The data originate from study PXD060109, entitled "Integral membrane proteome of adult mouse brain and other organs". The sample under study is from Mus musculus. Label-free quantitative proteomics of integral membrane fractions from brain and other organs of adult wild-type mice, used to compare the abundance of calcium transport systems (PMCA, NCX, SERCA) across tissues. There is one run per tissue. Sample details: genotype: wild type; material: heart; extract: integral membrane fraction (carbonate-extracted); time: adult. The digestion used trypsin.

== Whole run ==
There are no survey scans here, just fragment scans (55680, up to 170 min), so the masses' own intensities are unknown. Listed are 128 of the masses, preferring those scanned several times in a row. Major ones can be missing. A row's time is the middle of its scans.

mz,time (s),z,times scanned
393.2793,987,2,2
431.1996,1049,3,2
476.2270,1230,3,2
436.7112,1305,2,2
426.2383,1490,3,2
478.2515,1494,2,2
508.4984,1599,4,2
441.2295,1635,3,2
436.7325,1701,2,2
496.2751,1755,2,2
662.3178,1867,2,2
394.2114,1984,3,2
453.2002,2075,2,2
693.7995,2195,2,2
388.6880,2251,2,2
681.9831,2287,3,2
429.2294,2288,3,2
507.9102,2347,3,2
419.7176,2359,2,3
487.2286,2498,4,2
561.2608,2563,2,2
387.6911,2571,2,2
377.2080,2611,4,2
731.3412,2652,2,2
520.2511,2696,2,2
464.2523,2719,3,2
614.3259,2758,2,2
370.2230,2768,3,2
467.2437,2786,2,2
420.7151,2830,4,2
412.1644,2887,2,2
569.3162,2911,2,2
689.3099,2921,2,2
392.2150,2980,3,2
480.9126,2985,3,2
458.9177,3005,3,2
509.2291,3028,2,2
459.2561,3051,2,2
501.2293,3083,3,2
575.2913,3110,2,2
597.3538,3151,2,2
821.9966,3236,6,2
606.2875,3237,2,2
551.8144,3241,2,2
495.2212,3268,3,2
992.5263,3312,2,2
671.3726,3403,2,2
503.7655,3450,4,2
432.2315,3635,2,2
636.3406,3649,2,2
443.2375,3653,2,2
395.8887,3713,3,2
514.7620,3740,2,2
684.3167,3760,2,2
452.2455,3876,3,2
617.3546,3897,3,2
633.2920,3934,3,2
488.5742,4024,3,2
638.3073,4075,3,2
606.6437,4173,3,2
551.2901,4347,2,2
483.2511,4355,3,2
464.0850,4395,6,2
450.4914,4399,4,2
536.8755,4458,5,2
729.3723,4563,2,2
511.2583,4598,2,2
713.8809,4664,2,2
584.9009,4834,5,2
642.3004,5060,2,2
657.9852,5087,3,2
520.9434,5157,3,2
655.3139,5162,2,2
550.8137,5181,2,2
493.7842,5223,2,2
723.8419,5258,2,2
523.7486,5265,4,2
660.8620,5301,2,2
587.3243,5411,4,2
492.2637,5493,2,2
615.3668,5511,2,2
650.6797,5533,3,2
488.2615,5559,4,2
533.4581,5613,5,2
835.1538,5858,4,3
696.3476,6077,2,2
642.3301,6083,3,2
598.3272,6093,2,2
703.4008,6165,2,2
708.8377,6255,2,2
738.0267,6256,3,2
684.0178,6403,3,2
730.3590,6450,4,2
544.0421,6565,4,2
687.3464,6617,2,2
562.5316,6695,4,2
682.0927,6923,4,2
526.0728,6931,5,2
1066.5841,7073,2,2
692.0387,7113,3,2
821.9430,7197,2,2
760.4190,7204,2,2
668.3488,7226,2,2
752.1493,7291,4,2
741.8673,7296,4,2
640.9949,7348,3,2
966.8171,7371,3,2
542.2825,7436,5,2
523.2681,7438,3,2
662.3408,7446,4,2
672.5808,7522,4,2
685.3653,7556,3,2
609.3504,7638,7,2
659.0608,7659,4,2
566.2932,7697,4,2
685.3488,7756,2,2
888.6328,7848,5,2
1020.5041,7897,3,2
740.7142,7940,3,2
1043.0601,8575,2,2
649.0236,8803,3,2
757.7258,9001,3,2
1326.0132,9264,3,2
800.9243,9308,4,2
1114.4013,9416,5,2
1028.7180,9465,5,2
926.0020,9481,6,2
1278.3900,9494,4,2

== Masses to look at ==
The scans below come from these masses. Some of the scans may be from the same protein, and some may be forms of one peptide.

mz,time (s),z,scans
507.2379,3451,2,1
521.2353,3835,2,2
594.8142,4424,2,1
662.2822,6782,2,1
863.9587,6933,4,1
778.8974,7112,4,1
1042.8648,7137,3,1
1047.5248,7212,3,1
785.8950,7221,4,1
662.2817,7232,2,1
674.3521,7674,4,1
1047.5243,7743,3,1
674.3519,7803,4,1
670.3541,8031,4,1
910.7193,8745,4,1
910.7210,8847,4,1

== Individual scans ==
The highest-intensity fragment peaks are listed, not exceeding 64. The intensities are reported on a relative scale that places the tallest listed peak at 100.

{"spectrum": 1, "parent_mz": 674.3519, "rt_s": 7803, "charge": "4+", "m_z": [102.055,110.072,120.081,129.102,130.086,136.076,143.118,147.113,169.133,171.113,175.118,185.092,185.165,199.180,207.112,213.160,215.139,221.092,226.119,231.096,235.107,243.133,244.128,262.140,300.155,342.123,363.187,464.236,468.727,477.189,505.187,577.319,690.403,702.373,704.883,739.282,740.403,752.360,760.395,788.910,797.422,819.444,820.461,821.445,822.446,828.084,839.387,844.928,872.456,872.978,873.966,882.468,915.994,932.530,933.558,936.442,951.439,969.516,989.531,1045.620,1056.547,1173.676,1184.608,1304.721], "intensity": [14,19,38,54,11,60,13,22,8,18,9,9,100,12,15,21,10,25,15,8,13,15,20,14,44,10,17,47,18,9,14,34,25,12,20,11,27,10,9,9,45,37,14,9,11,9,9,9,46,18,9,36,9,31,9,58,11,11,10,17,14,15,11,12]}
Assignment: VIGM[Oxidation]HYFSPVDKMQLLEIITTDK - very high
Marked peaks: [(185.17, "a2"), (136.08, "immonium Y"), (129.10, "y1-H2O"), (464.24, "y4"), (120.08, "immonium F"), (819.44, "y7"), (577.32, "y5"), (932.53, "y8"), (690.40, "y6"), (147.11, "y1"), (213.16, "b2"), (244.13, "y2-H2O"), (110.07, "immonium H"), (171.11, "internal IG"), (1045.62, "y9"), (363.19, "y3"), (1173.68, "y10"), (207.11, "internal FS-CO"), (243.13, "internal LE"), (262.14, "y2"), (505.19, "internal GM[Oxidation]HY"), (102.06, "immonium E"), (143.12, "internal IG-CO"), (235.11, "internal FS"), (1304.72, "y11"), (951.44, "b8"), (130.09, "y1-NH3"), (342.12, "internal GM[Oxidation]H"), (215.14, "internal IT"), (989.53, "y17(2+)"), (752.36, "b13-H2O(2+)"), (828.08, "y21(3+)"), (915.99, "y16(2+)"), (185.09, "internal SP")]

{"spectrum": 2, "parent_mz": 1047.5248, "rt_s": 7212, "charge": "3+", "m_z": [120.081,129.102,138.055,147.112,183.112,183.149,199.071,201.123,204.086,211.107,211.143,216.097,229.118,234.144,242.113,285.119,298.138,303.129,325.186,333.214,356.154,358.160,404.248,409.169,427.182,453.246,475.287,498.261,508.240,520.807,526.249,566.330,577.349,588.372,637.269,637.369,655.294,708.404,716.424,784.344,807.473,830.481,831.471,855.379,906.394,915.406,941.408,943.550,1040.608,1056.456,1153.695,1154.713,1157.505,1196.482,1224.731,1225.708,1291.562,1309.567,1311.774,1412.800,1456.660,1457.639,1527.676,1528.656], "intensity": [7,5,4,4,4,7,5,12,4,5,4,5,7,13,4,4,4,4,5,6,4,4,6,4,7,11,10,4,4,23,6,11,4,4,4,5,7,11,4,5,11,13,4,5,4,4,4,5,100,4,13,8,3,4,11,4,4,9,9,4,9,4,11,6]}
Assignment: EVESVT[Formyl]PEHC[Carbamidomethyl]IFASNTSALPINQIAAVSK - high
Marked peaks: [(1040.61, "y10"), (520.81, "y10(2+)"), (234.14, "y2"), (1153.70, "y11"), (830.48, "y8"), (201.12, "a2"), (453.25, "internal PINQ"), (1224.73, "y12"), (566.33, "internal PINQI"), (1527.68, "b13"), (475.29, "y5"), (1456.66, "b12"), (1309.57, "b11"), (1311.77, "y13"), (183.15, "internal LP-CO"), (120.08, "immonium F"), (655.29, "b11(2+)"), (229.12, "b2"), (427.18, "b4-H2O"), (404.25, "y4"), (526.25, "b5-H2O"), (333.21, "y3"), (216.10, "internal NT"), (637.37, "internal PINQIA"), (211.11, "b2-H2O"), (129.10, "y1-H2O"), (325.19, "internal PIN"), (784.34, "internal PEHC[Carbamidomethyl]IF"), (943.55, "y9"), (1291.56, "b11-H2O"), (588.37, "y6"), (147.11, "y1"), (577.35, "y11(2+)"), (915.41, "b16(2+)"), (358.16, "b3"), (303.13, "internal SNT"), (285.12, "internal SNT-H2O"), (211.14, "internal LP"), (1196.48, "b10"), (906.39, "b16-H2O(2+)"), (1412.80, "y14"), (716.42, "y7")]

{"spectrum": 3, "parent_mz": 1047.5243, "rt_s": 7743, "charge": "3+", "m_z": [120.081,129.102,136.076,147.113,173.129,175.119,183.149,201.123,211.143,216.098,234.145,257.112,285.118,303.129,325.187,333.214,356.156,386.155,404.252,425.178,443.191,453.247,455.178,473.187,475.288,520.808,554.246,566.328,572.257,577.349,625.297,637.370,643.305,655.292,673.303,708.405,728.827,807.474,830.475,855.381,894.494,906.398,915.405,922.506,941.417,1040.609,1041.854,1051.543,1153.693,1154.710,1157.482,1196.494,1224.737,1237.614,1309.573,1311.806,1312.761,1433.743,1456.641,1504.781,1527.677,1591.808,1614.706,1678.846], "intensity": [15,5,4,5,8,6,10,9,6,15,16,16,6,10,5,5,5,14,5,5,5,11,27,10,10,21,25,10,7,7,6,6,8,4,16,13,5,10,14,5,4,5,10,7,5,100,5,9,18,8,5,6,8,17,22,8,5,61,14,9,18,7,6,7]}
The same precursor as scan 2, but 9 min later. A modification may sit on another residue here, which would move the fragments between the two sites. The peaks in common include scan 2's y4, y5, y8, y10, y10(2+), y11, y11(2+) and y12.
Assignment: [Formyl]-EVESVTPEHC[Carbamidomethyl]IFASNTSALPINQIAAVSK - high
Marked peaks: [(1040.61, "y10"), (455.18, "b4-H2O"), (554.25, "b5-H2O"), (1309.57, "b11"), (520.81, "y10(2+)"), (1153.69, "y11"), (1527.68, "b13"), (234.15, "y2"), (257.11, "b2"), (673.30, "b6"), (120.08, "immonium F"), (216.10, "internal NT"), (1456.64, "b12"), (830.48, "y8"), (386.16, "b3"), (453.25, "internal PINQ"), (566.33, "internal PINQI"), (915.41, "b16(2+)"), (473.19, "b4"), (475.29, "y5"), (303.13, "internal SNT"), (183.15, "internal LP-CO"), (201.12, "internal VT"), (173.13, "internal VT-CO"), (1224.74, "y12"), (572.26, "b5"), (577.35, "y11(2+)"), (1196.49, "b10"), (285.12, "internal SNT-H2O"), (211.14, "internal LP"), (637.37, "internal PINQIA"), (1614.71, "b14"), (129.10, "y1-H2O"), (906.40, "b16-H2O(2+)"), (333.21, "y3"), (404.25, "y4"), (325.19, "internal PIN"), (147.11, "y1"), (1041.85, "parent-NH3(3+)"), (728.83, "b12(2+)"), (655.29, "b11(2+)")]

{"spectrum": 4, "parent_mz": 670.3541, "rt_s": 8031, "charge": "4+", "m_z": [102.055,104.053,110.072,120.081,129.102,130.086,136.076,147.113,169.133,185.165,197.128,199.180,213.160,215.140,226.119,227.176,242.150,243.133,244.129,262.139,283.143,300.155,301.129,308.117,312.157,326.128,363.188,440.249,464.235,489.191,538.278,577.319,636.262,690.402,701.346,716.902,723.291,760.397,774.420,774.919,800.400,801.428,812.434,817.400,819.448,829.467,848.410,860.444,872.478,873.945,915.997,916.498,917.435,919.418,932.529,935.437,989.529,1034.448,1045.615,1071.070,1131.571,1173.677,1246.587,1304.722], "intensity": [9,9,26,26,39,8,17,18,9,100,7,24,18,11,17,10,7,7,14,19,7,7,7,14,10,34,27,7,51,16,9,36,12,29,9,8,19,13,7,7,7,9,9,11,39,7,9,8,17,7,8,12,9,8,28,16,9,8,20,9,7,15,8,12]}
Compared with scan 1, the neutral mass is about 15.99 Da lighter. The peaks in common include that scan's y6, y7, y8, y9, y10, y11, y16(2+) and y17(2+). Shifted by that mass: that scan's b8 to 935.44.
Assignment: VIGMHYFSPVDKMQLLEIITTDK - very high
Marked peaks: [(185.17, "a2"), (464.24, "y4"), (819.45, "y7"), (129.10, "y1-H2O"), (577.32, "y5"), (326.13, "internal GMH"), (690.40, "y6"), (932.53, "y8"), (363.19, "y3"), (110.07, "immonium H"), (120.08, "immonium F"), (199.18, "internal LL-CO"), (1045.62, "y9"), (262.14, "y2"), (213.16, "b2"), (147.11, "y1"), (872.48, "y15(2+)"), (136.08, "immonium Y"), (935.44, "b8"), (489.19, "internal GMHY"), (1173.68, "y10"), (244.13, "y2-H2O"), (1304.72, "y11"), (916.50, "y16(2+) M+1"), (817.40, "b14(2+)"), (215.14, "internal IT"), (227.18, "internal LL"), (312.16, "internal PVD"), (1071.07, "y18(2+)"), (848.41, "b7"), (917.44, "b8-H2O"), (104.05, "immonium M"), (989.53, "y17(2+)"), (102.06, "immonium E"), (538.28, "b5"), (169.13, "internal PV-CO"), (801.43, "y7-H2O"), (701.35, "b6"), (130.09, "y1-NH3"), (916.00, "y16(2+)"), (860.44, "y22(3+)"), (716.90, "y12(2+)"), (1246.59, "b11"), (243.13, "internal LE"), (440.25, "internal PVDK"), (301.13, "internal HY"), (873.95, "b15(2+)"), (774.92, "y13(2+) M+1"), (197.13, "internal PV"), (1131.57, "b10"), (242.15, "internal QL"), (774.42, "y13(2+)")]

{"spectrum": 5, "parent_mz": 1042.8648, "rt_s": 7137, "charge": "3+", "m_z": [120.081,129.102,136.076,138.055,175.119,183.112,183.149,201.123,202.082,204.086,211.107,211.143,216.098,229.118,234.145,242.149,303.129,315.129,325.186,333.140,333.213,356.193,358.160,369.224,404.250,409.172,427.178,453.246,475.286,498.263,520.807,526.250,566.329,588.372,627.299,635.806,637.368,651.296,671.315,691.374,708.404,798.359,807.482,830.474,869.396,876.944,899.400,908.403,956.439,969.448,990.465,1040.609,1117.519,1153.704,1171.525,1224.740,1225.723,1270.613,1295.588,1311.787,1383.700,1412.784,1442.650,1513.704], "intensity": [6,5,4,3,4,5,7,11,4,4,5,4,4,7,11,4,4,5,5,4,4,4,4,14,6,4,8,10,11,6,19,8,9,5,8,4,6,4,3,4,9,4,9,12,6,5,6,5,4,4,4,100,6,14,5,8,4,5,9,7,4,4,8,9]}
Compared with scan 3, the neutral mass is about 13.98 Da lighter. Shared peaks include scan 3's y3, y4, y5, y8, y10, y10(2+), y11 and y12. Shifted by that mass, divided by the ion's charge: that scan's b11 to 1295.59, b12 to 1442.65, b13 to 1513.70, b16(2+) to 908.40.
Assignment: EVESVTPEHC[Propionamide]IFASNTSALPINQIAAVSK - moderate
Marked peaks: [(1040.61, "y10"), (520.81, "y10(2+)"), (1153.70, "y11"), (830.47, "y8"), (234.15, "y2"), (201.12, "a2"), (475.29, "y5"), (453.25, "internal PINQ"), (566.33, "internal PINQI"), (1513.70, "b13"), (1295.59, "b11"), (627.30, "b6-H2O"), (1224.74, "y12"), (427.18, "b4-H2O"), (526.25, "b5-H2O"), (1442.65, "b12"), (229.12, "b2"), (183.15, "internal LP-CO"), (637.37, "internal PINQIA"), (120.08, "immonium F"), (404.25, "y4"), (899.40, "b16-H2O(2+)"), (129.10, "y1-H2O"), (908.40, "b16(2+)"), (588.37, "y6"), (211.11, "b2-H2O"), (325.19, "internal PIN"), (798.36, "internal PEHC[Propionamide]IF"), (358.16, "b3"), (303.13, "internal SNT"), (651.30, "internal PEHC[Propionamide]I"), (356.19, "internal INQ"), (216.10, "internal NT"), (242.15, "internal QI"), (211.14, "internal LP"), (333.21, "y3"), (202.08, "internal SN")]

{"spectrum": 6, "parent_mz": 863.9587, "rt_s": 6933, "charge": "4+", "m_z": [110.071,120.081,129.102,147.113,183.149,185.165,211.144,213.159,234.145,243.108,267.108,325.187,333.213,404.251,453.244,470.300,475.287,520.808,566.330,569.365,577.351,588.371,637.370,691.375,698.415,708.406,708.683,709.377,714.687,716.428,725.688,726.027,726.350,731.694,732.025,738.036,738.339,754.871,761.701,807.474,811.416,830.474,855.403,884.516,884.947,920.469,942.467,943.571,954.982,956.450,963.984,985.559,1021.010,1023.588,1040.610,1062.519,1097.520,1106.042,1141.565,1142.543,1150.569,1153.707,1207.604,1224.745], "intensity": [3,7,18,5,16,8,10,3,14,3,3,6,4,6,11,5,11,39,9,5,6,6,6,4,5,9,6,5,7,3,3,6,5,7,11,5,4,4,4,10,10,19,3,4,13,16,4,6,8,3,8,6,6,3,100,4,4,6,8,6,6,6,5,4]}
Compared with scan 2, this peptide measures about 312.25 Da heavier. The peaks in common include scan 2's y6, y7, y8, y10, y10(2+), y11, y11(2+) and y12. Moved by the same mass, divided by the ion's charge: scan 2's b11(2+) to 811.42 (b14(2+) here).
Assignment: VLKEVESVTPEHC[Carbamidomethyl]IFASNTSALPINQIAAVSK - very high
Marked peaks: [(1040.61, "y10"), (520.81, "y10(2+)"), (830.47, "y8"), (129.10, "y1-H2O"), (920.47, "b16(2+)"), (183.15, "internal LP-CO"), (234.15, "y2"), (884.95, "b15(2+)"), (475.29, "y5"), (453.24, "internal PINQ"), (811.42, "b14(2+)"), (211.14, "internal LP"), (566.33, "internal PINQI"), (963.98, "b17(2+)"), (954.98, "b17-H2O(2+)"), (185.17, "a2"), (1141.57, "b21-H2O(2+)"), (714.69, "b19(3+)"), (120.08, "immonium F"), (325.19, "internal PIN"), (577.35, "y11(2+)"), (1021.01, "b18(2+)"), (1153.71, "y11"), (404.25, "y4"), (588.37, "y6"), (1106.04, "b20-H2O(2+)"), (637.37, "internal PINQIA"), (1150.57, "b21(2+)"), (985.56, "b9"), (470.30, "b4"), (698.42, "b6"), (569.37, "b5"), (147.11, "y1"), (884.52, "b8"), (1224.75, "y12"), (333.21, "y3"), (1062.52, "b19-H2O(2+)"), (754.87, "b13(2+)"), (716.43, "y7"), (243.11, "internal NQ"), (213.16, "b2"), (110.07, "immonium H"), (267.11, "internal EH"), (1023.59, "y10-NH3")]

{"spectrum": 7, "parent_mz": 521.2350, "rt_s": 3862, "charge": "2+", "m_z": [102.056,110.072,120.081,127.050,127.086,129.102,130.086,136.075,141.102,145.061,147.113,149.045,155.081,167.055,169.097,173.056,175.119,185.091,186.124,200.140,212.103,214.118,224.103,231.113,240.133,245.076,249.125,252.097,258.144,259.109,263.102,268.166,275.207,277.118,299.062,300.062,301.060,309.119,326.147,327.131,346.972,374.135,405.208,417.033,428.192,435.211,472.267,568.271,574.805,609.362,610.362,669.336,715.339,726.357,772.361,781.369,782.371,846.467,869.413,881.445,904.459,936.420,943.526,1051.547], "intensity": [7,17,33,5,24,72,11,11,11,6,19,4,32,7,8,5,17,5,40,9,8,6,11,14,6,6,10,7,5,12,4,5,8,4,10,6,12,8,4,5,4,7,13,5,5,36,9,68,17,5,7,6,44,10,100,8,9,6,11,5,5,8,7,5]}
Assignment: DGPGFYTT[Formyl]R - low / DGPGFYT[Formyl]TR - low
The peaks do not settle the modification site.
Marked peaks for the leading candidate: [(772.36, "y6"), (568.27, "y4"), (715.34, "y5"), (435.21, "y7(2+)"), (120.08, "immonium F"), (155.08, "internal GP"), (127.09, "internal GP-CO"), (175.12, "y1"), (405.21, "y3"), (869.41, "y7"), (136.08, "immonium Y"), (309.12, "b4-H2O"), (212.10, "internal GPG"), (252.10, "b3-H2O"), (145.06, "a2"), (327.13, "b4"), (173.06, "b2")]

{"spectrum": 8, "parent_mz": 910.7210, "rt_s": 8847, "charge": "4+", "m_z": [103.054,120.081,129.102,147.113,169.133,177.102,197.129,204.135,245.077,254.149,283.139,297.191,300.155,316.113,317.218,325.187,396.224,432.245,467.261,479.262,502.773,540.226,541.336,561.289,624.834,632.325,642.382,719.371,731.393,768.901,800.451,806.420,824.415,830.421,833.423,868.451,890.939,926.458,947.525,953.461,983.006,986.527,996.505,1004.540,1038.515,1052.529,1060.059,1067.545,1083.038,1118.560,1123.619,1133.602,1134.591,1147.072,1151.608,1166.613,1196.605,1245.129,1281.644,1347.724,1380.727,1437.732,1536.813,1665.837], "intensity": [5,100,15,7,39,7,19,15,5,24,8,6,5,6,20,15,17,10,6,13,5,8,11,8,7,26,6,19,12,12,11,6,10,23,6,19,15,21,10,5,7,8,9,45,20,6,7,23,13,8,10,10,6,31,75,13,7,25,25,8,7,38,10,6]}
Assignment: KLDALTTGFGFPVGAAT[Formyl]LADEVGVDVAQHVAEDLGK - high
Marked peaks: [(120.08, "immonium F"), (1151.61, "b11"), (1004.54, "b10"), (169.13, "internal PV-CO"), (1437.73, "y14"), (1147.07, "y23(2+)"), (632.33, "y6"), (1245.13, "y25(2+)"), (1281.64, "y12"), (254.15, "internal PVG"), (830.42, "y25(3+)"), (1067.55, "y10"), (926.46, "y18(2+)"), (317.22, "y3"), (1038.52, "y20-H2O(2+)"), (868.45, "y8"), (197.13, "internal PV"), (719.37, "y14(2+)"), (396.22, "internal PVGAA"), (129.10, "y1-H2O"), (890.94, "y17(2+)"), (204.14, "y2"), (325.19, "internal PVGA"), (1166.61, "y11"), (1083.04, "y21(2+)"), (768.90, "y15(2+)"), (731.39, "y7"), (541.34, "b5"), (800.45, "b8"), (824.42, "y16-H2O(2+)"), (432.25, "y4"), (947.53, "b9"), (1133.60, "b11-H2O"), (1536.81, "y15"), (1123.62, "a11"), (996.51, "y9"), (561.29, "y5"), (986.53, "b10-H2O"), (1118.56, "y22(2+)"), (1347.72, "b13"), (983.01, "y19(2+)"), (147.11, "y1"), (1196.61, "y24(2+)"), (624.83, "b12(2+)"), (642.38, "b6"), (316.11, "internal ADE"), (1665.84, "y16"), (833.42, "y16(2+)"), (1052.53, "b21(2+)"), (1134.59, "b11-NH3"), (245.08, "internal DE"), (300.16, "internal LDA"), (502.77, "b10(2+)")]

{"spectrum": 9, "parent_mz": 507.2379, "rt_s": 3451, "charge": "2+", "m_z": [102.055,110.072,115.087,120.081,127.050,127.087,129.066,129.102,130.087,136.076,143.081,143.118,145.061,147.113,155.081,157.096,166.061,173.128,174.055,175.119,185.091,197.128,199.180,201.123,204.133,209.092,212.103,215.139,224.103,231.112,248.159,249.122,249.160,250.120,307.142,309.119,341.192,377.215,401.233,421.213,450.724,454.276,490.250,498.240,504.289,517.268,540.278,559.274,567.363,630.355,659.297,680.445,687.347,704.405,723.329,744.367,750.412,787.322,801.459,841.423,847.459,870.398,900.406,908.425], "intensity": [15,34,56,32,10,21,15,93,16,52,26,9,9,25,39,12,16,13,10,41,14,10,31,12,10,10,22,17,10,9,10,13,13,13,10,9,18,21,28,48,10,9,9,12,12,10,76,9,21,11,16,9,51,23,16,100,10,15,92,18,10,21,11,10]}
Assignment: DGPGFYTTR - very high
Marked peaks: [(744.37, "y6"), (540.28, "y4"), (136.08, "immonium Y"), (687.35, "y5"), (421.21, "y7(2+)"), (175.12, "y1"), (120.08, "immonium F"), (212.10, "internal GPG"), (377.22, "y3"), (841.42, "y7"), (309.12, "b4-H2O"), (145.06, "a2")]

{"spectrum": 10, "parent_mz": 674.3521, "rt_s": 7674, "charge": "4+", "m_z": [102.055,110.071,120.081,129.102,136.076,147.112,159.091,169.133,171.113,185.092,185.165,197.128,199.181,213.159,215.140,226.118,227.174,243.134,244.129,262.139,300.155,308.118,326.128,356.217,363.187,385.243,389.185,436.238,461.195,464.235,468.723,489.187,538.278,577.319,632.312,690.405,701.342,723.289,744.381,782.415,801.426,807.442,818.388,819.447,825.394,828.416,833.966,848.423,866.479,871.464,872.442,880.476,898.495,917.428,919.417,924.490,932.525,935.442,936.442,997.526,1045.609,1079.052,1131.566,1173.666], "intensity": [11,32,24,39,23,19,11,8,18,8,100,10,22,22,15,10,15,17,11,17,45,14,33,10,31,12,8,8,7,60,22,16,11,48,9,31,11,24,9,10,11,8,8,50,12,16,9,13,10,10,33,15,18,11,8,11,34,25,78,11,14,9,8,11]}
Same precursor as scan 1, but 2 min earlier. A modification may sit on another residue here, which would move the fragments between the two sites. Recurring here: scan 1's y3, y4, y5, y6, y7, y8, y9 and y10.
Assignment: VIGMHYFSPVDKM[Oxidation]QLLEIITTDK - very high
Marked peaks: [(185.17, "a2"), (464.24, "y4"), (819.45, "y7"), (577.32, "y5"), (129.10, "y1-H2O"), (932.53, "y8"), (326.13, "internal GMH"), (110.07, "immonium H"), (690.41, "y6"), (363.19, "y3"), (935.44, "b8"), (120.08, "immonium F"), (136.08, "immonium Y"), (199.18, "internal LL-CO"), (213.16, "b2"), (147.11, "y1"), (171.11, "internal IG"), (243.13, "internal LE"), (262.14, "y2"), (489.19, "internal GMHY"), (215.14, "internal IT"), (227.17, "internal LL"), (880.48, "y15(2+)"), (1045.61, "y9"), (825.39, "b14(2+)"), (801.43, "y7-H2O"), (244.13, "y2-H2O"), (102.06, "immonium E"), (1173.67, "y10"), (917.43, "b8-H2O"), (538.28, "b5"), (997.53, "y17(2+)"), (701.34, "b6"), (782.42, "y13(2+)"), (197.13, "internal PV"), (871.46, "y15-H2O(2+)"), (356.22, "internal LLE"), (1079.05, "y18(2+)"), (744.38, "b19(3+)"), (169.13, "internal PV-CO"), (1131.57, "b10"), (389.19, "internal M[Oxidation]QL"), (185.09, "internal SP")]

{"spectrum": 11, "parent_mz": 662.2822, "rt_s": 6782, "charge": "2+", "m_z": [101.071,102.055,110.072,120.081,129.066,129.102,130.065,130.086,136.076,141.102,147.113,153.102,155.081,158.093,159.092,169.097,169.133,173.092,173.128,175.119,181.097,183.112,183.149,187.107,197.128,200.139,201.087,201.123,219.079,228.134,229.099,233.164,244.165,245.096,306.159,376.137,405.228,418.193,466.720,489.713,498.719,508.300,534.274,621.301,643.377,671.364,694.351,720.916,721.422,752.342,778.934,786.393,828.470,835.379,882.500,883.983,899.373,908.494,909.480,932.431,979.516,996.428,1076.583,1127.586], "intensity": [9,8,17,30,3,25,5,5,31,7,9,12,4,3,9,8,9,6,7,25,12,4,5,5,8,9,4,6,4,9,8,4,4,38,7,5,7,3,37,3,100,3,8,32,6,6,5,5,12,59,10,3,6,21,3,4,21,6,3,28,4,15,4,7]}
Assignment: C[Pyro-carbamidomethyl]LAPM[Oxidation]MSEVMR - moderate
Marked peaks: [(498.72, "y8(2+)"), (752.34, "y6"), (466.72, "y8-CH4SO(2+)"), (621.30, "y5"), (932.43, "y8-CH4SO"), (175.12, "y1"), (835.38, "y7-CH4SO"), (899.37, "y7"), (996.43, "y8"), (229.10, "a2"), (102.06, "immonium E"), (534.27, "y4"), (405.23, "y3"), (306.16, "y2"), (376.14, "internal PM[Oxidation]M"), (489.71, "y8-H2O(2+)"), (158.09, "y1-NH3")]

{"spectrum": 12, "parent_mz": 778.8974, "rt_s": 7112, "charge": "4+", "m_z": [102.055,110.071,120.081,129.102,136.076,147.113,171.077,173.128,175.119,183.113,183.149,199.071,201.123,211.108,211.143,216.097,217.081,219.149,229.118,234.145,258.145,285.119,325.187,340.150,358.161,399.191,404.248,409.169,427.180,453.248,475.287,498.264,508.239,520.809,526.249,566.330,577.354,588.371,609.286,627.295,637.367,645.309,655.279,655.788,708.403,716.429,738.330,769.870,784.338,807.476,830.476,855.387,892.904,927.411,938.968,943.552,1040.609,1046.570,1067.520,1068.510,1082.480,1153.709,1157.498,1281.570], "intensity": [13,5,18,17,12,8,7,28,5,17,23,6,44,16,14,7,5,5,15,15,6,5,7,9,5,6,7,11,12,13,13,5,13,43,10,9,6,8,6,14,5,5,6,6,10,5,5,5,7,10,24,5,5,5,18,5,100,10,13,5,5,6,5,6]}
Against scan 3, the neutral mass is about 27.99 Da lighter. The peaks in common include that scan's y1, y2, y4, y5, y8, y10, y10(2+) and y11(2+). Moved by the same mass: that scan's b2 to 229.12, b3 to 358.16, b6 to 645.31, b11 to 1281.57.
Assignment: EVESVTPEHC[Carbamidomethyl]IFASNTSALPINQIAAVSK - very high
Marked peaks: [(1040.61, "y10"), (201.12, "a2"), (520.81, "y10(2+)"), (830.48, "y8"), (183.15, "internal LP-CO"), (120.08, "immonium F"), (129.10, "y1-H2O"), (211.11, "b2-H2O"), (229.12, "b2"), (234.15, "y2"), (627.30, "b6-H2O"), (211.14, "internal LP"), (453.25, "internal PINQ"), (102.06, "a1"), (475.29, "y5"), (427.18, "b4-H2O"), (526.25, "b5-H2O"), (566.33, "internal PINQI"), (340.15, "b3-H2O"), (147.11, "y1"), (588.37, "y6"), (216.10, "internal NT"), (404.25, "y4"), (325.19, "internal PIN"), (258.15, "internal AVS"), (1281.57, "b11"), (199.07, "internal ES-H2O"), (577.35, "y11(2+)"), (637.37, "internal PINQIA"), (943.55, "y9"), (110.07, "immonium H"), (716.43, "y7"), (358.16, "b3"), (645.31, "b6"), (217.08, "internal ES")]

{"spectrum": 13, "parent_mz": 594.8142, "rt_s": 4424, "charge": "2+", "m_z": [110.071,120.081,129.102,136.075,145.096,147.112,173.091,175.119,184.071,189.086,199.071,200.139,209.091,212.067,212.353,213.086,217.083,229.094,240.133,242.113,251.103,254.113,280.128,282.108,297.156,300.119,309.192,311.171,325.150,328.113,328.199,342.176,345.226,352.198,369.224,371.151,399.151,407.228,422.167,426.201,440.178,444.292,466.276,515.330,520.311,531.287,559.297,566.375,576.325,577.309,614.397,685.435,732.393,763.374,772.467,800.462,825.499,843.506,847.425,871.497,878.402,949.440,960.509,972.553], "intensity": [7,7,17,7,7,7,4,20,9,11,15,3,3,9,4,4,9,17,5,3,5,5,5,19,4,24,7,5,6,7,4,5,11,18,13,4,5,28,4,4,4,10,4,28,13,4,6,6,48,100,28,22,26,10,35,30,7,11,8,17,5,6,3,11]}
Assignment: DTT[Formyl]ASAVAVGLR - moderate / DTTAS[Formyl]AVAVGLR - very low
The peaks do not settle the modification site.
Marked peaks for the leading candidate: [(772.47, "y8"), (614.40, "y6"), (515.33, "y5"), (685.44, "y7"), (175.12, "y1"), (199.07, "b2-H2O"), (843.51, "y9"), (345.23, "y3"), (189.09, "a2"), (972.55, "y10"), (444.29, "y4"), (217.08, "b2"), (825.50, "y9-H2O"), (328.11, "b3-H2O"), (399.15, "b4-H2O"), (328.20, "y3-NH3")]

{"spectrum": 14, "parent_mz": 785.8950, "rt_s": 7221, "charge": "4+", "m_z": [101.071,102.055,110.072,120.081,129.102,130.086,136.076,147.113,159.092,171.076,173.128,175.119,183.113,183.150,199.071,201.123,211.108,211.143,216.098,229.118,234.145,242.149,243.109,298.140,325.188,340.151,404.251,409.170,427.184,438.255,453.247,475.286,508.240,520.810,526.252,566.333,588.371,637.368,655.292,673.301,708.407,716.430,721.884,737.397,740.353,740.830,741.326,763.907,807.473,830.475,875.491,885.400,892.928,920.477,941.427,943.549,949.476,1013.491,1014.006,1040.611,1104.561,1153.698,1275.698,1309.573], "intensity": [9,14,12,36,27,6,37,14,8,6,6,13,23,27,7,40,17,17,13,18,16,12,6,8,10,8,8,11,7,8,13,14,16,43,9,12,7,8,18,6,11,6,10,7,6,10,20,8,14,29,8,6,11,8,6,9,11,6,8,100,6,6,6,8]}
Assignment: EVESVT[Formyl]PEHC[Carbamidomethyl]IFASNTSALPINQIAAVSK - low
Marked peaks: [(1040.61, "y10"), (520.81, "y10(2+)"), (201.12, "a2"), (120.08, "immonium F"), (830.48, "y8"), (129.10, "y1-H2O"), (183.15, "internal LP-CO"), (655.29, "b11(2+)"), (229.12, "b2"), (211.14, "internal LP"), (211.11, "b2-H2O"), (234.15, "y2"), (147.11, "y1"), (475.29, "y5"), (102.06, "a1"), (453.25, "internal PINQ"), (216.10, "internal NT"), (566.33, "internal PINQI"), (242.15, "internal QI"), (110.07, "immonium H"), (325.19, "internal PIN"), (526.25, "b5-H2O"), (943.55, "y9"), (101.07, "immonium Q"), (637.37, "internal PINQIA"), (340.15, "b3-H2O"), (404.25, "y4"), (1309.57, "b11"), (427.18, "b4-H2O"), (588.37, "y6"), (716.43, "y7"), (130.09, "y1-NH3"), (673.30, "b6"), (1153.70, "y11"), (243.11, "internal NQ")]

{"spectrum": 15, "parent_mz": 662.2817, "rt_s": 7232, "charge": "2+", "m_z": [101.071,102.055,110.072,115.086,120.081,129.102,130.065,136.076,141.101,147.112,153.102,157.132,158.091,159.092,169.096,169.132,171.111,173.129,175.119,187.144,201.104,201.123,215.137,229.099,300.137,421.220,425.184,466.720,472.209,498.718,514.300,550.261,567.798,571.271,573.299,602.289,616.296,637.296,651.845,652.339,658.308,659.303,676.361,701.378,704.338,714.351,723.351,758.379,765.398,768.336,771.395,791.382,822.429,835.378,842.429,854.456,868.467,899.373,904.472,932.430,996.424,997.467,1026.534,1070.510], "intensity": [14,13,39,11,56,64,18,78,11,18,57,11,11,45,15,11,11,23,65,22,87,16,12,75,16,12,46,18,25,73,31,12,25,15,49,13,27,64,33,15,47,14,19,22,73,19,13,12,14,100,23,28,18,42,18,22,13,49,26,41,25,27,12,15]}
Assignment: C[Pyro-carbamidomethyl]LAPMMSEVM[Oxidation]R - moderate
Marked peaks: [(768.34, "y6"), (229.10, "a2"), (704.34, "y6-CH4SO"), (498.72, "y8(2+)"), (175.12, "y1"), (637.30, "y5"), (573.30, "y5-CH4SO"), (899.37, "y7"), (425.18, "b4"), (835.38, "y7-CH4SO"), (932.43, "y8-CH4SO"), (996.42, "y8"), (466.72, "y8-CH4SO(2+)"), (300.14, "a3"), (102.06, "immonium E"), (550.26, "y4"), (421.22, "y3"), (158.09, "y1-NH3")]

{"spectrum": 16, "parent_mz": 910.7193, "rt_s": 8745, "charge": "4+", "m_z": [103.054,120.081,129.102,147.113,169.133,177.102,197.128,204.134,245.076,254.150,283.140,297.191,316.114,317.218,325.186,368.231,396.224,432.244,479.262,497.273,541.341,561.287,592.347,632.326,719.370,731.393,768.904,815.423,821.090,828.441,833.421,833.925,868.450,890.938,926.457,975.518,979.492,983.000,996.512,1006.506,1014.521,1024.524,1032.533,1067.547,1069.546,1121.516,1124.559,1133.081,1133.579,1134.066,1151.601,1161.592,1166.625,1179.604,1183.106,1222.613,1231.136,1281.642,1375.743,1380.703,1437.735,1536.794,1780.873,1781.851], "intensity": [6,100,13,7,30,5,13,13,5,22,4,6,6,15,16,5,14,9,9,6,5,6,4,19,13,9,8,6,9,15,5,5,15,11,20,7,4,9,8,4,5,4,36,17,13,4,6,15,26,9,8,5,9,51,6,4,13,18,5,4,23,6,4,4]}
Assignment: KLDALT[Formyl]TGFGFPVGAATLADEVGVDVAQHVAEDLGK - low / KLDALTT[Formyl]GFGFPVGAATLADEVGVDVAQHVAEDLGK - low
The peaks do not settle the modification site.
Marked peaks for the leading candidate: [(120.08, "immonium F"), (1179.60, "b11"), (1032.53, "b10"), (169.13, "internal PV-CO"), (1133.58, "y23(2+) M+1"), (1437.74, "y14"), (254.15, "internal PVG"), (926.46, "y18(2+)"), (632.33, "y6"), (1281.64, "y12"), (1067.55, "y10"), (325.19, "internal PVGA"), (317.22, "y3"), (1133.08, "y23(2+)"), (828.44, "b8"), (868.45, "y8"), (396.22, "internal PVGAA"), (197.13, "internal PV"), (129.10, "y1-H2O"), (204.13, "y2"), (719.37, "y14(2+)"), (1231.14, "y25(2+)"), (890.94, "y17(2+)"), (983.00, "y19(2+)"), (731.39, "y7"), (432.24, "y4"), (821.09, "y25(3+)"), (1166.63, "y11"), (768.90, "y15(2+)"), (1151.60, "a11"), (996.51, "y9"), (147.11, "y1"), (975.52, "b9"), (1536.79, "y15"), (561.29, "y5"), (316.11, "internal ADE"), (497.27, "internal PVGAAT"), (1124.56, "y23-NH3(2+)"), (1161.59, "b11-H2O"), (833.93, "y16(2+) M+1"), (245.08, "internal DE"), (1014.52, "b10-H2O"), (833.42, "y16(2+)"), (979.49, "y9-NH3"), (1380.70, "y13"), (1780.87, "y17"), (1222.61, "y25-NH3(2+)"), (1024.52, "y20-H2O(2+)")]

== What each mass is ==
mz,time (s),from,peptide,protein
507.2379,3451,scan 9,DGPGFYTTR,Hadha
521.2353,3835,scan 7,DGPGFYTT[Formyl]R (site uncertain),Hadha
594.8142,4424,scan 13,DTT[Formyl]ASAVAVGLR (site uncertain),Hadha
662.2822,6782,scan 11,C[Pyro-carbamidomethyl]LAPM[Oxidation]MSEVMR (uncertain),"Hadha, if the peptide is right"
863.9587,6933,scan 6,VLKEVESVTPEHC[Carbamidomethyl]IFASNTSALPINQIAAVSK,Hadha
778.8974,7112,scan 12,EVESVTPEHC[Carbamidomethyl]IFASNTSALPINQIAAVSK,Hadha
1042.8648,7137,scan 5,EVESVTPEHC[Propionamide]IFASNTSALPINQIAAVSK (uncertain),"Hadha, if the peptide is right"
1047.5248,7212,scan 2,EVESVT[Formyl]PEHC[Carbamidomethyl]IFASNTSALPINQIAAVSK,Hadha
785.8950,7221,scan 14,EVESVT[Formyl]PEHC[Carbamidomethyl]IFASNTSALPINQIAAVSK (only a guess),"Hadha, if the peptide is right"
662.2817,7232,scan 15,C[Pyro-carbamidomethyl]LAPMMSEVM[Oxidation]R (uncertain),"Hadha, if the peptide is right"
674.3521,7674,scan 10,VIGMHYFSPVDKM[Oxidation]QLLEIITTDK,Hadha
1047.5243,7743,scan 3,[Formyl]-EVESVTPEHC[Carbamidomethyl]IFASNTSALPINQIAAVSK,Hadha
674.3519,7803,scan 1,VIGM[Oxidation]HYFSPVDKMQLLEIITTDK,Hadha
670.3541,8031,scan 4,VIGMHYFSPVDKMQLLEIITTDK,Hadha
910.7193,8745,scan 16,KLDALT[Formyl]TGFGFPVGAATLADEVGVDVAQHVAEDLGK (site uncertain),Hadha
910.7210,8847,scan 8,KLDALTTGFGFPVGAAT[Formyl]LADEVGVDVAQHVAEDLGK,Hadha

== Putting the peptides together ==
- Scans 1, 2, 3, 4, 6, 7, 8, 9, 10, 12, 13 and 16: 6 peptides of Trifunctional enzyme subunit alpha, mitochondrial (Hadha, Q8BMS1). These scans cover residues 458-489, 494-516, 520-531, 541-549 and 570-605 of its 763 residues. Scans 5, 11, 14 and 15 may belong here too.